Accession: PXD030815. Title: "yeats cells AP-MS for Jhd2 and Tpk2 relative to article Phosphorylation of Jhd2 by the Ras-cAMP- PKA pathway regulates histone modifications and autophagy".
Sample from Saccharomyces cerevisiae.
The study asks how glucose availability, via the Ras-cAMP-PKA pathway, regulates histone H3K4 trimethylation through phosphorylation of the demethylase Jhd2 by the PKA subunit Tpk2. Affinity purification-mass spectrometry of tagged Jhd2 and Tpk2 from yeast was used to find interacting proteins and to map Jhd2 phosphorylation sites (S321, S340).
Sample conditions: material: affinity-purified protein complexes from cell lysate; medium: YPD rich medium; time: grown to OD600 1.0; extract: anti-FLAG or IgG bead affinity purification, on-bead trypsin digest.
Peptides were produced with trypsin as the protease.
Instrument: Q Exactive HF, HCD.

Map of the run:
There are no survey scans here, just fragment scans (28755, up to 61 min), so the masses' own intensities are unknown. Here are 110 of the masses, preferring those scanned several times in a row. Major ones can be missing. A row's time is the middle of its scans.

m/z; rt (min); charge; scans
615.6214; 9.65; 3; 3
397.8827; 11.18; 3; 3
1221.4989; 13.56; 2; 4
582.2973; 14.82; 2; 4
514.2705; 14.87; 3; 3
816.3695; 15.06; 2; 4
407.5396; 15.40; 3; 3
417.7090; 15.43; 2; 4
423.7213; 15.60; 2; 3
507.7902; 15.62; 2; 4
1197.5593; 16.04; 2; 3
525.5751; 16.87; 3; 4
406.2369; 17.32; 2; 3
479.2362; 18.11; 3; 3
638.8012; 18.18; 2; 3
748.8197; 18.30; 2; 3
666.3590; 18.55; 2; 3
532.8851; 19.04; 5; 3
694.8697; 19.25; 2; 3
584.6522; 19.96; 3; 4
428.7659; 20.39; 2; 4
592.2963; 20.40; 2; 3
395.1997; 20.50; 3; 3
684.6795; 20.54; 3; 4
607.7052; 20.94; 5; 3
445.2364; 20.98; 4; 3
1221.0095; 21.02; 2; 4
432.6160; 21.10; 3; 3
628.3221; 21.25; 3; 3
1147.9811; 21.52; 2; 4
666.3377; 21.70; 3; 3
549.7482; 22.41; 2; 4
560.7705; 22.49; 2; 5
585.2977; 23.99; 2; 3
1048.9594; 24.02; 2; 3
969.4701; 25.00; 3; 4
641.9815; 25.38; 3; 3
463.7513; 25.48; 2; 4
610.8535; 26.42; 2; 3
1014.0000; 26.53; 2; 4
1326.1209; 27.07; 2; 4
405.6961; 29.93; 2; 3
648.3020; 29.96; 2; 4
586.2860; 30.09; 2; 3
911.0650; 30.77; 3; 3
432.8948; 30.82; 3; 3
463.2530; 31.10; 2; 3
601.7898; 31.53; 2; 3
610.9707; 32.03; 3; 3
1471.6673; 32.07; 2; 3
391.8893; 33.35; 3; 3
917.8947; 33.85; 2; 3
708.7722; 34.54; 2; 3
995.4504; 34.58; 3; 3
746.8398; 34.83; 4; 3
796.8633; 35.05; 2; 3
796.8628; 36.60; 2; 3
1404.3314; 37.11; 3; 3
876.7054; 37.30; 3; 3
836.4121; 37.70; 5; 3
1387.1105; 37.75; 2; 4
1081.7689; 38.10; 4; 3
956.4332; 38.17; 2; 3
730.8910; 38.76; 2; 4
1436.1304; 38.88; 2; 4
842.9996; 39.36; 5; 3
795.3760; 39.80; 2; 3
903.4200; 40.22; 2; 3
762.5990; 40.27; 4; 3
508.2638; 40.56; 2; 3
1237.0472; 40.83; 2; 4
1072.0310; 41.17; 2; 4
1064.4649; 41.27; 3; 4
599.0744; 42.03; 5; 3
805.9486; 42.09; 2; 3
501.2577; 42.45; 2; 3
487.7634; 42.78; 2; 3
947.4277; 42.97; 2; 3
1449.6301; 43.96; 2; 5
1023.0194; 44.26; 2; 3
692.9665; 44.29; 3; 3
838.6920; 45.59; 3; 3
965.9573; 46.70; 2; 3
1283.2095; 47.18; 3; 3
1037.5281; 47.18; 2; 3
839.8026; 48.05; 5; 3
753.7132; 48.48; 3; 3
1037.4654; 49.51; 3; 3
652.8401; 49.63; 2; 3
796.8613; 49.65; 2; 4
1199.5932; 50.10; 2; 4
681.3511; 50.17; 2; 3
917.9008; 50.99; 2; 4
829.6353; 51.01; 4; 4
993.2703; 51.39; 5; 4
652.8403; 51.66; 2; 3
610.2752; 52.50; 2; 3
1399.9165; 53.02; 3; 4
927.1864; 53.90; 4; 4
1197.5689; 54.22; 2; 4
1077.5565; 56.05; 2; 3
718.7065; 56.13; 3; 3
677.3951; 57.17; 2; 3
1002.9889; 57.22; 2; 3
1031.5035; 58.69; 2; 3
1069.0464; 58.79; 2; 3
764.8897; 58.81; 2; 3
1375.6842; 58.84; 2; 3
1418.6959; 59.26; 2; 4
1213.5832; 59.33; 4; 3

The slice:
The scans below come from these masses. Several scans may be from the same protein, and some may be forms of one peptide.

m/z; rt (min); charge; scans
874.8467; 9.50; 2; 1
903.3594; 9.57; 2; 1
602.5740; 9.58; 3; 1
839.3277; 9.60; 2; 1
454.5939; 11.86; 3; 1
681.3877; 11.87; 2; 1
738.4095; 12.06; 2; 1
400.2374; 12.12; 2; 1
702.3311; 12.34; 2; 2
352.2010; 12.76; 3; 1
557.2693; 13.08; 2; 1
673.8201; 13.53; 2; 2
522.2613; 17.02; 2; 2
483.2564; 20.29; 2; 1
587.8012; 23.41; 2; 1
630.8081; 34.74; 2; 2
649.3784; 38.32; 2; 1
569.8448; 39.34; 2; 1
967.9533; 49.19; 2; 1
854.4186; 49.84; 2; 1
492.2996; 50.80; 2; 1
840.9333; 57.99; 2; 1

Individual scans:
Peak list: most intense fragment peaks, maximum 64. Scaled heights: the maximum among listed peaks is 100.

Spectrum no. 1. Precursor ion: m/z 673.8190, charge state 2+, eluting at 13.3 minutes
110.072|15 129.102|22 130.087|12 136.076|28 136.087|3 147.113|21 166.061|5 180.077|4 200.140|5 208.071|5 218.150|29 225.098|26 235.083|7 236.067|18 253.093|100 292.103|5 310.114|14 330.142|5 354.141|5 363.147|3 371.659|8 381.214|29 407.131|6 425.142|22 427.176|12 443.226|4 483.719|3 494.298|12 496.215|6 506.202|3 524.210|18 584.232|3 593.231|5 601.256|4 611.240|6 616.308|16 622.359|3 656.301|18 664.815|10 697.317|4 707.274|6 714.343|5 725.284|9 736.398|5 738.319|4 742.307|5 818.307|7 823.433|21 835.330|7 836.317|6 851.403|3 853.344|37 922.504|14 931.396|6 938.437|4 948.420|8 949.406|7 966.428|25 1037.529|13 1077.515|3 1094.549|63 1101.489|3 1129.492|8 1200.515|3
Assignment: DHGDVSNQLYAK - 99%
Protein: V-type proton ATPase subunit B (VMA2, P16140)
Peak labels: 110.072 -> imm H, 129.102 -> y1-H2O, 130.087 -> y1-NH3, 136.076 -> imm Y, 147.113 -> y1, 200.140 -> y2-H2O, 218.150 -> y2, 225.098 -> a2, 235.083 -> b2-H2O, 253.093 -> b2, 292.103 -> b3-H2O, 310.114 -> b3, 330.142 -> int SNQ, 354.141 -> b7-H2O²⁺, 363.147 -> b7²⁺, 381.214 -> y3, 407.131 -> b4-H2O, 425.142 -> b4, 427.176 -> b8²⁺, 443.226 -> int SNQL, 483.719 -> b9²⁺, 494.298 -> y4, 496.215 -> a5, 506.202 -> b5-H2O, 524.210 -> b5, 593.231 -> b6-H2O, 611.240 -> b6, 616.308 -> y11²⁺, 622.359 -> y5, 664.815 -> precursor-H2O²⁺, 707.274 -> b7-H2O, 725.284 -> b7, 736.398 -> y6, 823.433 -> y7, 835.330 -> b8-H2O, 836.317 -> b8-NH3, 853.344 -> b8, 922.504 -> y8, 938.437 -> a9, 948.420 -> b9-H2O, 949.406 -> b9-NH3, 966.428 -> b9, 1037.529 -> y9, 1077.515 -> y10-NH3, 1094.549 -> y10, 1129.492 -> b10

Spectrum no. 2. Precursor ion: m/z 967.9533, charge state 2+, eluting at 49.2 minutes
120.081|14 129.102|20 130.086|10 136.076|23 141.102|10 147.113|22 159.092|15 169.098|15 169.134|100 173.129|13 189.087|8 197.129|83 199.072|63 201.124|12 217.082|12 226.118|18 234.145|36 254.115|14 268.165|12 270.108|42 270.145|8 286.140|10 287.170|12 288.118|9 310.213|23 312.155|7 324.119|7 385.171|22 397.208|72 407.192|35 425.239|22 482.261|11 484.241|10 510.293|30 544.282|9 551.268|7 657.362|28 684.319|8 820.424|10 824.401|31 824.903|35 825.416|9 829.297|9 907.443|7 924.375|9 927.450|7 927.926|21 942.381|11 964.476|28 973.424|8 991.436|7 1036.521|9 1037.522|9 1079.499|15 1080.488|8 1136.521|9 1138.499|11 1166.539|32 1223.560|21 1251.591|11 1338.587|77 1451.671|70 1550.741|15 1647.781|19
Assignment: DTAPVLD(+57.02)SDGSYFIYSK - 45%; or DTAPVLDSD(+57.02)GSYFIYSK - 25%
These differ only in where the modification sits.
Peak labels (first sequence): 120.081 -> imm F, 129.102 -> y1-H2O, 130.086 -> y1-NH3, 136.076 -> imm Y, 141.102 -> int AP-CO, 147.113 -> y1, 169.098 -> int AP, 169.134 -> int PV-CO, 189.087 -> a2, 197.129 -> int PV, 199.072 -> b2-H2O, 217.082 -> b2, 234.145 -> y2, 268.165 -> int APV, 270.108 -> b3-H2O, 270.145 -> int TAP, 286.140 -> int LD(+57.02), 288.118 -> b3, 310.213 -> int PVL, 385.171 -> b4, 397.208 -> y3, 482.261 -> int PVLD(+57.02), 484.241 -> b5, 510.293 -> y4, 657.362 -> y5, 684.319 -> int PVLD(+57.02)SD, 820.424 -> y6, 824.401 -> y14²⁺, 824.903 -> y14²⁺ iso1, 907.443 -> y7, 964.476 -> y8, 1079.499 -> y9, 1166.539 -> y10, 1338.587 -> y11, 1451.671 -> y12, 1550.741 -> y13, 1647.781 -> y14

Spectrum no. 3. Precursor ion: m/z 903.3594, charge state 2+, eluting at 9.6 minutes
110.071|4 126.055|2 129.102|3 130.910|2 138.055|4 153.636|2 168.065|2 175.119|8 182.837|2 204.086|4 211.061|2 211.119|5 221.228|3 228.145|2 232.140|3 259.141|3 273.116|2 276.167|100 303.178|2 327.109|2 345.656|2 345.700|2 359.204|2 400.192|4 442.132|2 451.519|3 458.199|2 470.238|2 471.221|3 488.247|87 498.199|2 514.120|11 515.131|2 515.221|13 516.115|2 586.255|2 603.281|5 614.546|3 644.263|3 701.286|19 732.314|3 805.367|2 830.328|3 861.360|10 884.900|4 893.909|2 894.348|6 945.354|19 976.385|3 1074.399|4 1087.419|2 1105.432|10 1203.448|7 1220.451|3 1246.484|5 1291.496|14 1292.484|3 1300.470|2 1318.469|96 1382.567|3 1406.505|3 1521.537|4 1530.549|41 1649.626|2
Assignment: ARD(+57.02)DADEDEEDPDTR - 65%; or (+57.02)-ARDDADEDEEDPDTR - 10%
These differ only in where the modification sits.
Protein: V-type proton ATPase subunit B (VMA2, P16140), if the peptide is right
Peak labels (first sequence): 175.119 -> y1, 211.119 -> b2-NH3, 228.145 -> b2, 259.141 -> y2-NH3, 276.167 -> y2, 400.192 -> b3, 470.238 -> y4-H2O, 471.221 -> y4-NH3, 488.247 -> y4, 498.199 -> b4-NH3, 515.221 -> b4, 586.255 -> b5, 701.286 -> b6, 732.314 -> y6, 830.328 -> b7, 861.360 -> y7, 894.348 -> precursor-H2O²⁺, 945.354 -> b8, 976.385 -> y8, 1074.399 -> b9, 1087.419 -> y9-H2O, 1105.432 -> y9, 1203.448 -> b10, 1220.451 -> y10, 1291.496 -> y11, 1318.469 -> b11, 1530.549 -> b13

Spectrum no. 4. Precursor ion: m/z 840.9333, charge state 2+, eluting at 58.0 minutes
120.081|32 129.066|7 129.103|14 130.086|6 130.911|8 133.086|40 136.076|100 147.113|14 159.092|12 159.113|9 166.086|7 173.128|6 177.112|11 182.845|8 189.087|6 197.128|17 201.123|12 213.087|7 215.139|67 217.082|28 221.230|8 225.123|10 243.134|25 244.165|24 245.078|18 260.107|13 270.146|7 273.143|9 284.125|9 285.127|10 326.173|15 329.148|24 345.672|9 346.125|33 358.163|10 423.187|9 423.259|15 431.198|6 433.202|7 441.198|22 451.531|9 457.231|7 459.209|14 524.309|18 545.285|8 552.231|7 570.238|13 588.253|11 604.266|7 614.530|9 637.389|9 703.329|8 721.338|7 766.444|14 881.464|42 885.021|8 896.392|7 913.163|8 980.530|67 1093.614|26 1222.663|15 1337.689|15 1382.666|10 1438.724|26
Assignment: EITDEIVDELTYLK - 99%
Protein: Endoplasmic reticulum vesicle protein 25 (ERV25, P54837)
Peak labels: 129.103 -> y1-H2O, 130.086 -> y1-NH3, 136.076 -> imm Y, 147.113 -> y1, 189.087 -> int TD-CO, 215.139 -> a2, 217.082 -> int TD, 225.123 -> b2-H2O, 243.134 -> b2, 245.078 -> int DE, 326.173 -> b3-H2O, 346.125 -> int TDE, 358.163 -> int DEI, 423.259 -> y3, 441.198 -> b4-H2O, 457.231 -> int DEIV, 459.209 -> b4, 524.309 -> y4, 570.238 -> b5-H2O, 588.253 -> b5, 637.389 -> y5, 766.444 -> y6, 881.464 -> y7, 980.530 -> y8, 1093.614 -> y9, 1222.663 -> y10, 1337.689 -> y11, 1438.724 -> y12

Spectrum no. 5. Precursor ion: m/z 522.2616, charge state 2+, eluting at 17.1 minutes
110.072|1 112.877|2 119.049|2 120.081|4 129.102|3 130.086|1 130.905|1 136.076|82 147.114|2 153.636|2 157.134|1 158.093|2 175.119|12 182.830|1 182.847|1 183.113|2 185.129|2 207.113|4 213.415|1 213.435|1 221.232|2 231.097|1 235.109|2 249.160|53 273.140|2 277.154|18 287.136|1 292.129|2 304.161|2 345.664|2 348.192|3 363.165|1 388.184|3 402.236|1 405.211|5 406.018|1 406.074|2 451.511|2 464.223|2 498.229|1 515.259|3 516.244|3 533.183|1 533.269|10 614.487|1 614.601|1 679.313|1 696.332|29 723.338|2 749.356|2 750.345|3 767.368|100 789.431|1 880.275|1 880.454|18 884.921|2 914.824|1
Assignment: YLAYQTER - 99%
Protein: V-type proton ATPase subunit B (VMA2, P16140)
Peak labels: 136.076 -> imm Y, 157.134 -> int LA-CO, 158.093 -> y1-NH3, 175.119 -> y1, 185.129 -> int LA, 207.113 -> int AY-CO, 231.097 -> int TE, 235.109 -> int AY, 249.160 -> a2, 277.154 -> b2, 287.136 -> y2-NH3, 292.129 -> int YQ, 304.161 -> y2, 348.192 -> b3, 363.165 -> int AYQ, 388.184 -> y3-NH3, 405.211 -> y3, 515.259 -> y4-H2O, 516.244 -> y4-NH3, 533.269 -> y4, 696.332 -> y5, 723.338 -> b6-NH3, 749.356 -> y6-H2O, 750.345 -> y6-NH3, 767.368 -> y6, 880.454 -> y7

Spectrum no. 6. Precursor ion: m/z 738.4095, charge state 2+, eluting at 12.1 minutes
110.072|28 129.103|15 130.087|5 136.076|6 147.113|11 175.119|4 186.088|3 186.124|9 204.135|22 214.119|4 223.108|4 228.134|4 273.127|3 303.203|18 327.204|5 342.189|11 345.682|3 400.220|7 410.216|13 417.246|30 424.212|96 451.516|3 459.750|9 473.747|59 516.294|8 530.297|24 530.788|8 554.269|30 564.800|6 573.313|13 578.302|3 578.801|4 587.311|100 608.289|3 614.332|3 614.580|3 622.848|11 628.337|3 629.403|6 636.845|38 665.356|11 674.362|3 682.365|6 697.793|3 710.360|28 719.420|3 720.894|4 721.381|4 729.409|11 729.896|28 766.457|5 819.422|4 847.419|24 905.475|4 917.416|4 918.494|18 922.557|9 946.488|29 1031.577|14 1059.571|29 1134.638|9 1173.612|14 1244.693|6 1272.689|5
Assignment: NARPDGVHVINVGK - 99%
Protein: Small ribosomal subunit protein uS2B (RPS0B, P46654) (or a close relative)
Peak labels: 110.072 -> imm H, 129.103 -> y1-H2O, 130.087 -> y1-NH3, 147.113 -> y1, 186.088 -> b2, 186.124 -> y2-H2O, 204.135 -> y2, 214.119 -> int NV, 228.134 -> int IN, 303.203 -> y3, 327.204 -> int VIN, 342.189 -> b3, 400.220 -> y4-NH3, 417.246 -> y4, 424.212 -> b8²⁺, 473.747 -> b9²⁺, 554.269 -> b5, 578.302 -> b11-H2O²⁺, 578.801 -> b11-NH3²⁺, 587.311 -> b11²⁺, 628.337 -> b12-NH3²⁺, 629.403 -> y6, 636.845 -> b12²⁺, 665.356 -> b13²⁺, 682.365 -> a7, 710.360 -> b7, 729.409 -> precursor-H2O²⁺, 729.896 -> precursor-NH3²⁺, 766.457 -> y7, 819.422 -> a8, 847.419 -> b8, 918.494 -> a9, 922.557 -> y9, 946.488 -> b9, 1031.577 -> a10, 1059.571 -> b10, 1134.638 -> y11, 1173.612 -> b11, 1244.693 -> a12, 1272.689 -> b12

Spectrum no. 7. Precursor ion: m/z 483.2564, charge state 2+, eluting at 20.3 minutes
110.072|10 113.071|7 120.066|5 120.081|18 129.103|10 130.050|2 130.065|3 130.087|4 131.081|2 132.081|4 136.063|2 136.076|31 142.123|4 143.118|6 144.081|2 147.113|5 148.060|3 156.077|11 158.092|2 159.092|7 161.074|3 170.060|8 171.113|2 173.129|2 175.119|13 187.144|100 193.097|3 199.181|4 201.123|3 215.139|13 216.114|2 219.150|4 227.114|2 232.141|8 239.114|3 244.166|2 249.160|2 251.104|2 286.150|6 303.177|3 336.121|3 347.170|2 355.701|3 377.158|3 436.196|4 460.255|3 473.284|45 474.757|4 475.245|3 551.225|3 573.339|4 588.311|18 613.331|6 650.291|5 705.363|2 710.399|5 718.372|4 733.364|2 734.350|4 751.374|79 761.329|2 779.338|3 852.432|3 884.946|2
Assignment: TIYERAGR - 60%
Protein: V-type proton ATPase subunit B (VMA2, P16140), if the peptide is right
Peak labels: 136.076 -> imm Y, 158.092 -> y1-NH3, 175.119 -> y1, 187.144 -> a2, 215.139 -> b2, 232.141 -> y2, 286.150 -> y3-NH3, 303.177 -> y3, 734.350 -> y6-NH3

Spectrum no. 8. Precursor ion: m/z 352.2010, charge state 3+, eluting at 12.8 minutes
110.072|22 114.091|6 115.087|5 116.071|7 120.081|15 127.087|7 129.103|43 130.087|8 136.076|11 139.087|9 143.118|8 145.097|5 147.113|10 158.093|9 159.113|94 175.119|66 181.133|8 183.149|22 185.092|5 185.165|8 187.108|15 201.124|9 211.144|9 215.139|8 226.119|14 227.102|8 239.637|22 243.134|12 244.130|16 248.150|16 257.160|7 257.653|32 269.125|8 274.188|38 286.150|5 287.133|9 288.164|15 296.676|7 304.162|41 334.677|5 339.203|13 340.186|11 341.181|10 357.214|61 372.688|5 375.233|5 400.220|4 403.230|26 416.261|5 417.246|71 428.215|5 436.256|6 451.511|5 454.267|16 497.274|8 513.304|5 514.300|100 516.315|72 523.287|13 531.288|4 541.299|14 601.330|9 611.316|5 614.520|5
Assignment: KDLPSPIER - 99%
Peak labels: 158.093 -> y1-NH3, 175.119 -> y1, 183.149 -> int LP-CO, 185.092 -> int PS, 211.144 -> int LP, 215.139 -> int IE-CO, 226.119 -> b2-H2O, 227.102 -> b2-NH3, 243.134 -> int IE, 244.130 -> b2, 257.653 -> y4²⁺, 286.150 -> y2-H2O, 287.133 -> y2-NH3, 304.162 -> y2, 339.203 -> b3-H2O, 340.186 -> b3-NH3, 341.181 -> y6-NH3²⁺, 357.214 -> b3, 400.220 -> y3-NH3, 417.246 -> y3, 436.256 -> b4-H2O, 454.267 -> b4, 497.274 -> y4-NH3, 513.304 -> a5, 514.300 -> y4, 523.287 -> b5-H2O, 541.299 -> b5, 601.330 -> y5

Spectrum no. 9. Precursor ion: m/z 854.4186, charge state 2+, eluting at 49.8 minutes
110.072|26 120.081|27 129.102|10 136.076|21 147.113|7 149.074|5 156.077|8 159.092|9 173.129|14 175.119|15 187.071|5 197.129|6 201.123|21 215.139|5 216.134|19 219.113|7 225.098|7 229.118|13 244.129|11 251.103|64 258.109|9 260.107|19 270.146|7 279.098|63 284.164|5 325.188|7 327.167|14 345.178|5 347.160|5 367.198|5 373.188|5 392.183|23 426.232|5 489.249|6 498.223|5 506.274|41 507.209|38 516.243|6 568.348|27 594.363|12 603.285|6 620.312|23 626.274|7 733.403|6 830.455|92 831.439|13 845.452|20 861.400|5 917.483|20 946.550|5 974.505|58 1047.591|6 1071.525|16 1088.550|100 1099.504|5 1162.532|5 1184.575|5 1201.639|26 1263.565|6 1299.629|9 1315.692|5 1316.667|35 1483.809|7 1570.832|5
Assignment: DYLDINGSPINPYAR - 99%
Protein: V-type proton ATPase subunit B (VMA2, P16140)
Peak labels: 136.076 -> imm Y, 175.119 -> y1, 201.123 -> int LD-CO, 229.118 -> int LD, 251.103 -> a2, 279.098 -> b2, 325.188 -> int PIN, 392.183 -> b3, 489.249 -> y4-NH3, 506.274 -> y4, 507.209 -> b4, 603.285 -> y5-NH3, 620.312 -> y5, 733.403 -> y6, 830.455 -> y7, 917.483 -> y8, 974.505 -> y9, 1071.525 -> y10-NH3, 1088.550 -> y10, 1184.575 -> b11-H2O, 1201.639 -> y11, 1299.629 -> b12, 1316.667 -> y12

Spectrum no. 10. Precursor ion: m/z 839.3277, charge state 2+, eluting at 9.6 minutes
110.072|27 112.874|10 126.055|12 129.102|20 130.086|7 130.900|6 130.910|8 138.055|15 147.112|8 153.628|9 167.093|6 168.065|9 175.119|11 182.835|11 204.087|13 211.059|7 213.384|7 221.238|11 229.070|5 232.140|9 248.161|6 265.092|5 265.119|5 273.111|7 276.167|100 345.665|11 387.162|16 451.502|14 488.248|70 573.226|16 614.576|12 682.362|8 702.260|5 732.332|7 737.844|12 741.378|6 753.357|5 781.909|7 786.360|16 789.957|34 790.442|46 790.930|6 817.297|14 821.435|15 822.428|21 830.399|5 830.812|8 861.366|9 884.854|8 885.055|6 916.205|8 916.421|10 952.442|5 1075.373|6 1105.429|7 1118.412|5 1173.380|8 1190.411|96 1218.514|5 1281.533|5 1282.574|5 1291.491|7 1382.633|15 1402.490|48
Assignment: RDDADEDEEDPDTR - 99%
Protein: V-type proton ATPase subunit B (VMA2, P16140)
Peak labels: 175.119 -> y1, 276.167 -> y2, 387.162 -> b3, 488.248 -> y4, 573.226 -> b5, 817.297 -> b7, 830.812 -> precursor-NH3²⁺, 861.366 -> y7, 1075.373 -> b9, 1105.429 -> y9, 1173.380 -> b10-NH3, 1190.411 -> b10, 1291.491 -> y11, 1402.490 -> b12

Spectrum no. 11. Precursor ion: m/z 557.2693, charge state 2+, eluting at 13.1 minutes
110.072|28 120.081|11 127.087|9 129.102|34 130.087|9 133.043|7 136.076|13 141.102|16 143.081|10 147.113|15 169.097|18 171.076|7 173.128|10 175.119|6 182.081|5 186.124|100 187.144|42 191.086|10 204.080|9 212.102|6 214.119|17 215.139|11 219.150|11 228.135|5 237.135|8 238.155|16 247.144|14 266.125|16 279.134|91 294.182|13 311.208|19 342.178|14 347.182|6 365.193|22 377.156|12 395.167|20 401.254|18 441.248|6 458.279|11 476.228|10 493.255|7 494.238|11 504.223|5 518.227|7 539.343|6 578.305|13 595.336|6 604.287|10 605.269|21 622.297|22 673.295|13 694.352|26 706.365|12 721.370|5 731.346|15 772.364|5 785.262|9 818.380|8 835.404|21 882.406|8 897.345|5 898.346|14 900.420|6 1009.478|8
Assignment: NVQVHQEPY - 99%
Protein: Small ribosomal subunit protein uS2B (RPS0B, P46654) (or a close relative)
Peak labels: 110.072 -> imm H, 136.076 -> imm Y, 182.081 -> y1, 186.124 -> a2, 214.119 -> b2, 279.134 -> y2, 342.178 -> b3, 365.193 -> int QVH, 377.156 -> int HQE-H2O, 395.167 -> int HQE, 441.248 -> b4, 493.255 -> int QVHQ, 494.238 -> int VHQE, 518.227 -> y4-H2O, 578.305 -> b5, 673.295 -> y5, 706.365 -> b6, 772.364 -> y6, 818.380 -> b7-NH3, 835.404 -> b7, 882.406 -> y7-H2O, 900.420 -> y7

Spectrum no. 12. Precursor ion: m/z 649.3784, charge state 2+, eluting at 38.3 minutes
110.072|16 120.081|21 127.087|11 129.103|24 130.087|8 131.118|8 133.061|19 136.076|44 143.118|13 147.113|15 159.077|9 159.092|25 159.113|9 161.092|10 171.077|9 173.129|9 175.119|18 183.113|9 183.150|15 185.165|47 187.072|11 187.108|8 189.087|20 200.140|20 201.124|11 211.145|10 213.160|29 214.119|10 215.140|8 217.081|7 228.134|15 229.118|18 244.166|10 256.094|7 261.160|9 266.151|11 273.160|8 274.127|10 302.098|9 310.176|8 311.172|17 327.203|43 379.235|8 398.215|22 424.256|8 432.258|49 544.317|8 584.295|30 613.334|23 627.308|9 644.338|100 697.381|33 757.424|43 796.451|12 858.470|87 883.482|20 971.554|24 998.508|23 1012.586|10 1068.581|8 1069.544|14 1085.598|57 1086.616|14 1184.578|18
Assignment: IVNLTLPDGTVR - 99%
Protein: V-type proton ATPase subunit B (VMA2, P16140)
Peak labels: 159.077 -> int GT, 173.129 -> int TV-CO, 175.119 -> y1, 183.113 -> int TV-H2O, 183.150 -> int LP-CO, 185.165 -> a2, 200.140 -> int NL-CO, 201.124 -> int TV, 211.145 -> int LP, 213.160 -> b2, 214.119 -> int VN, 215.140 -> int LT, 228.134 -> int NL, 310.176 -> b3-NH3, 327.203 -> b3, 432.258 -> y4, 627.308 -> y6-NH3, 644.338 -> y6, 757.424 -> y7, 858.470 -> y8, 971.554 -> y9, 1068.581 -> y10-NH3, 1085.598 -> y10

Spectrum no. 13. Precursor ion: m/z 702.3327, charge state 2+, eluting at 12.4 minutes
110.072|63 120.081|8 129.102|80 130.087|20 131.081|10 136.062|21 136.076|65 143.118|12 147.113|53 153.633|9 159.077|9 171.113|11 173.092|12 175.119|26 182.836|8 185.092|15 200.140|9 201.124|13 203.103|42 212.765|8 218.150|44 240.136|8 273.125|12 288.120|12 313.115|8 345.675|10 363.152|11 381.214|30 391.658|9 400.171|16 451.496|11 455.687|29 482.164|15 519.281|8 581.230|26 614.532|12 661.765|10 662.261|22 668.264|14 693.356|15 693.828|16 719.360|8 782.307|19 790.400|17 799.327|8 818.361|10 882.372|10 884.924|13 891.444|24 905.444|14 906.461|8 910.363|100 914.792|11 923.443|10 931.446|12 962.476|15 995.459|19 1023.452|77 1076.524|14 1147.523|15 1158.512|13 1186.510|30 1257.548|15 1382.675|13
Relative to scan 1, the neutral mass is about 57.03 Da heavier. Recurring here: that scan's y1, y2 and y3. Moved by the same mass, divided by the ion's charge: scan 1's b4 to 482.164, b5 to 581.230, b6 to 668.264, b7 to 782.307, b7²⁺ to 391.658.
Assignment: DH(+57.02)GDVSNQLYAK - 50%; or D(+57.02)HGDVSNQLYAK - 10%; or DHGD(+57.02)VSNQLYAK - 5%
These differ only in where the modification sits.
Protein: V-type proton ATPase subunit B (VMA2, P16140), if the peptide is right
Peak labels (first sequence): 110.072 -> imm H, 129.102 -> y1-H2O, 130.087 -> y1-NH3, 136.076 -> imm Y, 147.113 -> y1, 200.140 -> y2-H2O, 201.124 -> y2-NH3, 218.150 -> y2, 381.214 -> y3, 391.658 -> b7²⁺, 455.687 -> b8²⁺, 482.164 -> b4, 581.230 -> b5, 668.264 -> b6, 782.307 -> b7, 882.372 -> a8, 910.363 -> b8, 995.459 -> a9, 1023.452 -> b9, 1158.512 -> a10, 1186.510 -> b10, 1257.548 -> b11

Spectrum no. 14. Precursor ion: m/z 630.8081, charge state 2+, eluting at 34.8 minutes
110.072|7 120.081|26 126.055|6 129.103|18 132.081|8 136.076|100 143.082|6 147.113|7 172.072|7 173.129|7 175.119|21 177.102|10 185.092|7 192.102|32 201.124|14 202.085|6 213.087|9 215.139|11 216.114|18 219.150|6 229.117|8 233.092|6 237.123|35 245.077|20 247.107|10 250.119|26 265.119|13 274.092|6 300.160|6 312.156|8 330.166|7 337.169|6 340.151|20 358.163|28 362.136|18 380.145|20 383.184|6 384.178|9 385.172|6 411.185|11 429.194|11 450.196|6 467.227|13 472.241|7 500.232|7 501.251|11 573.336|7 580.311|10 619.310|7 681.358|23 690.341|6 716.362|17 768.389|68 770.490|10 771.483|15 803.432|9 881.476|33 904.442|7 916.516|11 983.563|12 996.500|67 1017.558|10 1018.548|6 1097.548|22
Assignment: YTDLSTIYER - 99%
Protein: V-type proton ATPase subunit B (VMA2, P16140)
Peak labels: 136.076 -> imm Y, 173.129 -> int LS-CO, 175.119 -> y1, 201.124 -> int LS, 215.139 -> int TI, 229.117 -> int DL, 237.123 -> a2, 247.107 -> b2-H2O, 265.119 -> b2, 312.156 -> int TDL-H2O, 330.166 -> int TDL, 362.136 -> b3-H2O, 380.145 -> b3, 450.196 -> y3-NH3, 467.227 -> y3, 580.311 -> y4, 681.358 -> y5, 768.389 -> y6, 881.476 -> y7, 996.500 -> y8, 1097.548 -> y9

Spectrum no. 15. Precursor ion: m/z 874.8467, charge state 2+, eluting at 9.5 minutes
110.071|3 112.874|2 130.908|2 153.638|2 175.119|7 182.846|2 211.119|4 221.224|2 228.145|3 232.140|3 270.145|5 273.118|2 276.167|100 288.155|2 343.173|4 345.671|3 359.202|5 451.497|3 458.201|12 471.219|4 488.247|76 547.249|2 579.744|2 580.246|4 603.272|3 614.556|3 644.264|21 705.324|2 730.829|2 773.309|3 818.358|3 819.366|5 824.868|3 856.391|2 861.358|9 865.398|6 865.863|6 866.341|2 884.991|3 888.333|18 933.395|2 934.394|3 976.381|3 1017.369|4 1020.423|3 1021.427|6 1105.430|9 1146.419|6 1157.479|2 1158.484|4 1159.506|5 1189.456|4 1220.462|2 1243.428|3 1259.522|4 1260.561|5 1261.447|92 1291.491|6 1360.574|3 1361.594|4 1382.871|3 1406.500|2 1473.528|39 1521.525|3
Against scan 10, the neutral mass is about 71.04 Da heavier. Shared peaks include that scan's y1, y2, y4, y7, y9 and y11. Shifted by that mass: that scan's b3 to 458.201 (b4 here), b5 to 644.264 (b6 here), b7 to 888.333 (b8 here), b9 to 1146.419 (b10 here), b10 to 1261.447 (b11 here).
Assignment: ARDDADEDEEDPDTR - 99%
Protein: V-type proton ATPase subunit B (VMA2, P16140)
Peak labels: 175.119 -> y1, 211.119 -> b2-NH3, 228.145 -> b2, 276.167 -> y2, 343.173 -> b3, 458.201 -> b4, 471.219 -> y4-NH3, 488.247 -> y4, 603.272 -> y5, 644.264 -> b6, 773.309 -> b7, 861.358 -> y7, 866.341 -> precursor-NH3²⁺, 888.333 -> b8, 976.381 -> y8, 1017.369 -> b9, 1105.430 -> y9, 1146.419 -> b10, 1220.462 -> y10, 1243.428 -> b11-H2O, 1261.447 -> b11, 1291.491 -> y11, 1473.528 -> b13

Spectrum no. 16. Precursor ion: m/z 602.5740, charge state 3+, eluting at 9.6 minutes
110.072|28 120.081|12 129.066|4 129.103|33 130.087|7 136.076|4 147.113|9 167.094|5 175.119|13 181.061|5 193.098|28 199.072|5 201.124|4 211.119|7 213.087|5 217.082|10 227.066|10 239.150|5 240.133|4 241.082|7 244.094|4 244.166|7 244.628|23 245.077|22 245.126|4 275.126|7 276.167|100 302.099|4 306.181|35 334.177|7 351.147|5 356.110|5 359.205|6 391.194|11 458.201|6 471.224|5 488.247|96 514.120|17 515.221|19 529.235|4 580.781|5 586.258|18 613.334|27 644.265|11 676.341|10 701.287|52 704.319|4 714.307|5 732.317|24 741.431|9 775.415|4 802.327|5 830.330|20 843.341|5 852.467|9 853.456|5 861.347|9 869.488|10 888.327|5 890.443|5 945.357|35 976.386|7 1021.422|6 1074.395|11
Assignment: ARD(+57.02)DADEDEEDPDTR - 25%; or ARDD(+57.02)ADEDEEDPDTR - 25%; or (+57.02)-ARDDADEDEEDPDTR - 15%
These differ only in where the modification sits.
Protein: V-type proton ATPase subunit B (VMA2, P16140), if the peptide is right
Peak labels (first sequence): 175.119 -> y1, 199.072 -> int DT-H2O, 211.119 -> b2-NH3, 213.087 -> int DP, 217.082 -> int DT, 227.066 -> int DE-H2O, 244.628 -> y4²⁺, 245.077 -> int DE, 276.167 -> y2, 302.099 -> int DAD, 351.147 -> b6²⁺, 391.194 -> y3, 471.224 -> y4-NH3, 488.247 -> y4, 515.221 -> b4, 586.258 -> b5, 701.287 -> b6, 714.307 -> y6-H2O, 732.317 -> y6, 830.330 -> b7, 843.341 -> y7-H2O, 945.357 -> b8, 976.386 -> y8, 1074.395 -> b9

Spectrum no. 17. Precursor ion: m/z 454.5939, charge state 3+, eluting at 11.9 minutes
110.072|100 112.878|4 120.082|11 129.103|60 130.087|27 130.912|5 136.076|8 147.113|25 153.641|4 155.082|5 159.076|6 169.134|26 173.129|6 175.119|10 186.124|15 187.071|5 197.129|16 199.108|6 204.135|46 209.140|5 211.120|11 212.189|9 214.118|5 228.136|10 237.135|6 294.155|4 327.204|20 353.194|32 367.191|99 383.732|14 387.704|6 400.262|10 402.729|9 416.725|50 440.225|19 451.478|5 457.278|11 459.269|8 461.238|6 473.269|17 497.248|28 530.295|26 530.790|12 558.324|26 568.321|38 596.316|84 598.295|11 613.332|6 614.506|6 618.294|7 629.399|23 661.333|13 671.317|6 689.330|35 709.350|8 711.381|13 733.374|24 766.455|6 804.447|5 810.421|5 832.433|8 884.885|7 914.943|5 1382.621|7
Against scan 6, this peptide measures about 114.04 Da lighter. The peaks in common include scan 6's y1, y2, y6 and y7. Shifted by that mass, divided by the ion's charge: that scan's b5 to 440.225 (b4 here), b7 to 596.316 (b6 here), b8 to 733.374 (b7 here), b8²⁺ to 367.191 (b7²⁺ here), b9²⁺ to 416.725 (b8²⁺ here).
Assignment: ARPDGVHVINVGK - 99%
Protein: Small ribosomal subunit protein uS2B (RPS0B, P46654) (or a close relative)
Peak labels: 110.072 -> imm H, 129.103 -> y1-H2O, 130.087 -> y1-NH3, 147.113 -> y1, 186.124 -> y2-H2O, 204.135 -> y2, 209.140 -> int VH-CO, 211.120 -> b2-NH3, 214.118 -> int NV, 228.136 -> int IN, 237.135 -> int VH, 294.155 -> int GVH, 327.204 -> int VIN, 367.191 -> b7²⁺, 383.732 -> y7²⁺, 416.725 -> b8²⁺, 440.225 -> b4, 473.269 -> b9²⁺, 497.248 -> b5, 568.321 -> a6, 596.316 -> b6, 629.399 -> y6, 733.374 -> b7, 766.455 -> y7

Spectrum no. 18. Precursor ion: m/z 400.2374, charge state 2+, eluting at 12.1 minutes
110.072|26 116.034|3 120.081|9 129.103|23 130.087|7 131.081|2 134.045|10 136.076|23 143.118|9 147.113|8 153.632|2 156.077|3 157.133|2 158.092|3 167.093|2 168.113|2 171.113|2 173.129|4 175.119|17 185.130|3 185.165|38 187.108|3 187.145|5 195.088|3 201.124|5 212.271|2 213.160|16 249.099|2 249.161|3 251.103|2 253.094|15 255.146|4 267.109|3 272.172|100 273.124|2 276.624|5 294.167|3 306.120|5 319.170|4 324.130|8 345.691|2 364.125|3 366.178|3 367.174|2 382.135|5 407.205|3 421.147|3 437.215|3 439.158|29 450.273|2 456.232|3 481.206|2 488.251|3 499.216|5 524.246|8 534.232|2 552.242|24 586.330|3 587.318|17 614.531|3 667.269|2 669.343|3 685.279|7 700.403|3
Assignment: VIVTDPR - 95%
Protein: Small ribosomal subunit protein uS2B (RPS0B, P46654) (or a close relative)
Peak labels: 158.092 -> y1-NH3, 175.119 -> y1, 185.165 -> a2, 213.160 -> b2, 255.146 -> y2-NH3, 272.172 -> y2, 294.167 -> y5²⁺, 488.251 -> y4, 587.318 -> y5, 700.403 -> y6

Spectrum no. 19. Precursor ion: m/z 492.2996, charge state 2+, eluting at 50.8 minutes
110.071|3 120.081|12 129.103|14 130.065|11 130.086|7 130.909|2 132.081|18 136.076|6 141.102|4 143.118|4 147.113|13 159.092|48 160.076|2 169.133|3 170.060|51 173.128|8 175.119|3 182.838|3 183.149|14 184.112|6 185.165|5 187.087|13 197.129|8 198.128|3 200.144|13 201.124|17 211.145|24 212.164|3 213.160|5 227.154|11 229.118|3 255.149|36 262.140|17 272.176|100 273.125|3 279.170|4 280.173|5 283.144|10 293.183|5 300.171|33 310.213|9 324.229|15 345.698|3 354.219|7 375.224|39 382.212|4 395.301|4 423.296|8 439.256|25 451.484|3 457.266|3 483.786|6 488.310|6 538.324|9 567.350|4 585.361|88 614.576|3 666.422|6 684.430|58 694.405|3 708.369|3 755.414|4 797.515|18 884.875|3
Assignment: WIVPILDK - 99%
Protein: Deoxyhypusine synthase (DYS1, P38791)
Peak labels: 129.103 -> y1-H2O, 130.086 -> y1-NH3, 147.113 -> y1, 159.092 -> imm W, 169.133 -> int VP-CO, 183.149 -> int PI-CO, 185.165 -> int IV-CO, 197.129 -> int VP, 201.124 -> int LD-CO, 211.145 -> int PI, 213.160 -> int IV, 229.118 -> int LD, 262.140 -> y2, 272.176 -> a2, 293.183 -> y5²⁺, 300.171 -> b2, 310.213 -> int IVP, 324.229 -> int PIL, 375.224 -> y3, 423.296 -> int IVPI, 439.256 -> int PILD, 483.786 -> precursor-NH3²⁺, 488.310 -> y4, 567.350 -> y5-H2O, 585.361 -> y5, 666.422 -> y6-H2O, 684.430 -> y6, 797.515 -> y7

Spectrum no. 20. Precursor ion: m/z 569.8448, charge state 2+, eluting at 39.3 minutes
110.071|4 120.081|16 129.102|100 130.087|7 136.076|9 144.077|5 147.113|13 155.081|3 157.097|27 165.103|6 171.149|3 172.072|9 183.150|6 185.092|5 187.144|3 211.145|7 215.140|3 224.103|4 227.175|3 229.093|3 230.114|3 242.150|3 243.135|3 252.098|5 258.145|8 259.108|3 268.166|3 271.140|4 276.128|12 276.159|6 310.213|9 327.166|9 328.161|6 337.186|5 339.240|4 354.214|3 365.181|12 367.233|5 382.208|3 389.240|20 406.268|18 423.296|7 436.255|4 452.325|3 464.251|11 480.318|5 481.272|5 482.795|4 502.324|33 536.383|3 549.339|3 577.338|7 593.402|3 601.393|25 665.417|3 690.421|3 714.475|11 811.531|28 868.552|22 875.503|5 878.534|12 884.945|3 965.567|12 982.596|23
Assignment: GVNGPLVILEK - 99%
Protein: V-type proton ATPase subunit B (VMA2, P16140)
Peak labels: 129.102 -> a2, 130.087 -> y1-NH3, 144.077 -> int NG-CO, 147.113 -> y1, 155.081 -> int GP, 157.097 -> b2, 172.072 -> int NG, 183.150 -> int PL-CO, 211.145 -> int PL, 215.140 -> int LE-CO, 227.175 -> int IL, 243.135 -> int LE, 258.145 -> y2-H2O, 268.166 -> int GPL, 271.140 -> b3, 276.159 -> y2, 310.213 -> int PLV, 328.161 -> b4, 367.233 -> int GPLV, 382.208 -> int NGPL, 389.240 -> y3, 406.268 -> y7²⁺, 423.296 -> int PLVI, 482.795 -> y9-H2O²⁺, 502.324 -> y4, 536.383 -> int PLVIL, 601.393 -> y5, 714.475 -> y6, 811.531 -> y7, 868.552 -> y8, 965.567 -> y9-NH3, 982.596 -> y9

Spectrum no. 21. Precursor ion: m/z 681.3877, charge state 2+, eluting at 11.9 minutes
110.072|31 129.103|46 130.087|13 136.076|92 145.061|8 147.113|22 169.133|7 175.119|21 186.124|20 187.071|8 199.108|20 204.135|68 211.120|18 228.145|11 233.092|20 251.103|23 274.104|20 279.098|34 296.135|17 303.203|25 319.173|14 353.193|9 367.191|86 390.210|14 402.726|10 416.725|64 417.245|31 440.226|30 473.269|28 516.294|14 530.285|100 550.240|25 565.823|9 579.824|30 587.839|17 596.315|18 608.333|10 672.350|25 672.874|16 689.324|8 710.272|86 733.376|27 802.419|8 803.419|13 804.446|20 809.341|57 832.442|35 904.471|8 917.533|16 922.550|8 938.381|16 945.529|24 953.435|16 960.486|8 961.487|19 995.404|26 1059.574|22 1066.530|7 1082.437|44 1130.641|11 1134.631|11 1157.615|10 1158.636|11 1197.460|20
Same neutral mass as scan 17, in a different charge state and at about the same time. Shared peaks include that scan's b4, b6, b7, b7²⁺, b8²⁺, b9²⁺, y1 and y2.
Assignment: ARPDGVHVINVGK - 99%
Protein: Small ribosomal subunit protein uS2B (RPS0B, P46654) (or a close relative)
Peak labels: 110.072 -> imm H, 129.103 -> y1-H2O, 130.087 -> y1-NH3, 147.113 -> y1, 186.124 -> y2-H2O, 204.135 -> y2, 211.120 -> b2-NH3, 228.145 -> b2, 303.203 -> y3, 367.191 -> b7²⁺, 416.725 -> b8²⁺, 417.245 -> y4, 440.226 -> b4, 473.269 -> b9²⁺, 530.285 -> b10²⁺, 579.824 -> b11²⁺, 596.315 -> b6, 608.333 -> b12²⁺, 672.874 -> precursor-NH3²⁺, 733.376 -> b7, 804.446 -> a8, 832.442 -> b8, 917.533 -> a9, 922.550 -> y9, 945.529 -> b9, 1059.574 -> b10, 1130.641 -> a11, 1134.631 -> y11, 1158.636 -> b11

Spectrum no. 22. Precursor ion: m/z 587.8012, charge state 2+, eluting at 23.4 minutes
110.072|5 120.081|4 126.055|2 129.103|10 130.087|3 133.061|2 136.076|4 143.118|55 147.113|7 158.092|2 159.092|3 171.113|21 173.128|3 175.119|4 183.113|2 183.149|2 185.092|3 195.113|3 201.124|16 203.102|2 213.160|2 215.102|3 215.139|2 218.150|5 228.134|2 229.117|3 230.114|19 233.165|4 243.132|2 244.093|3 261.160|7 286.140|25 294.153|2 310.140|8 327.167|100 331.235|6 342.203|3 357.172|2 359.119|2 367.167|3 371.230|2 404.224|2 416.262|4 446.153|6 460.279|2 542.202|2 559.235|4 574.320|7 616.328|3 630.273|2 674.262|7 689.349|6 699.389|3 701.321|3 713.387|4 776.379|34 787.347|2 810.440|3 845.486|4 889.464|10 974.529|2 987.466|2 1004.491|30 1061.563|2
Assignment: AVDISDNELAK - 99%
Protein: Threonine dehydratase, mitochondrial (ILV1, P00927)
Peak labels: 129.103 -> y1-H2O, 130.087 -> y1-NH3, 143.118 -> a2, 147.113 -> y1, 171.113 -> b2, 201.124 -> y2-NH3, 215.102 -> int VD, 215.139 -> int EL-CO, 218.150 -> y2, 229.117 -> int DI, 243.132 -> int EL, 244.093 -> int NE, 286.140 -> b3, 331.235 -> y3, 359.119 -> int DNE, 446.153 -> int SDNE, 460.279 -> y4, 574.320 -> y5, 689.349 -> y6, 776.379 -> y7, 889.464 -> y8, 987.466 -> y9-NH3, 1004.491 -> y9

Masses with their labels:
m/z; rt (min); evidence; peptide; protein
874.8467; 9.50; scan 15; ARDDADEDEEDPDTR; VMA2
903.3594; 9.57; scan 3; ARD(+57.02)DADEDEEDPDTR (uncertain); VMA2, if the peptide is right
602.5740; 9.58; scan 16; ARD(+57.02)DADEDEEDPDTR (only a guess); VMA2, if the peptide is right
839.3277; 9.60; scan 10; RDDADEDEEDPDTR; VMA2
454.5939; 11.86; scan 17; ARPDGVHVINVGK; RPS0B (or a close relative)
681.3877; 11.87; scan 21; ARPDGVHVINVGK; RPS0B (or a close relative)
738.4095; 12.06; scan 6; NARPDGVHVINVGK; RPS0B (or a close relative)
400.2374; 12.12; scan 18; VIVTDPR; RPS0B (or a close relative)
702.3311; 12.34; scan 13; DH(+57.02)GDVSNQLYAK (uncertain); VMA2, if the peptide is right
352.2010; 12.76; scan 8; KDLPSPIER; -
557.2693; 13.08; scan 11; NVQVHQEPY; RPS0B (or a close relative)
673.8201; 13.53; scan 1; DHGDVSNQLYAK; VMA2
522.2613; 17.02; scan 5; YLAYQTER; VMA2
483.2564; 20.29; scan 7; TIYERAGR (uncertain); VMA2, if the peptide is right
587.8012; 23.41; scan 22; AVDISDNELAK; ILV1
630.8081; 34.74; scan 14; YTDLSTIYER; VMA2
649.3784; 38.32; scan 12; IVNLTLPDGTVR; VMA2
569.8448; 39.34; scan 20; GVNGPLVILEK; VMA2
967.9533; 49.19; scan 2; DTAPVLD(+57.02)SDGSYFIYSK (only a guess); -
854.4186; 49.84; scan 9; DYLDINGSPINPYAR; VMA2
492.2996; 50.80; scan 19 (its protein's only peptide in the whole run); WIVPILDK; DYS1 (rests on one peptide)
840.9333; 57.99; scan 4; EITDEIVDELTYLK; ERV25

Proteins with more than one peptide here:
- Scans 1, 5, 9, 10, 12, 14, 15 and 20: 8 peptides of V-type proton ATPase subunit B (VMA2, P16140). These scans cover residues 33-43, 52-63, 130-144, 265-272, 309-318, 395-406 and 488-502 of its 517 residues. Scans 3, 7, 13 and 16 may belong here too.
- Scans 6, 11, 17, 18 and 21: 4 peptides of Small ribosomal subunit protein uS2B (RPS0B, P46654). These scans cover residues 28-36, 39-52 and 121-127 of its 252 residues. Each could also come from a close relative.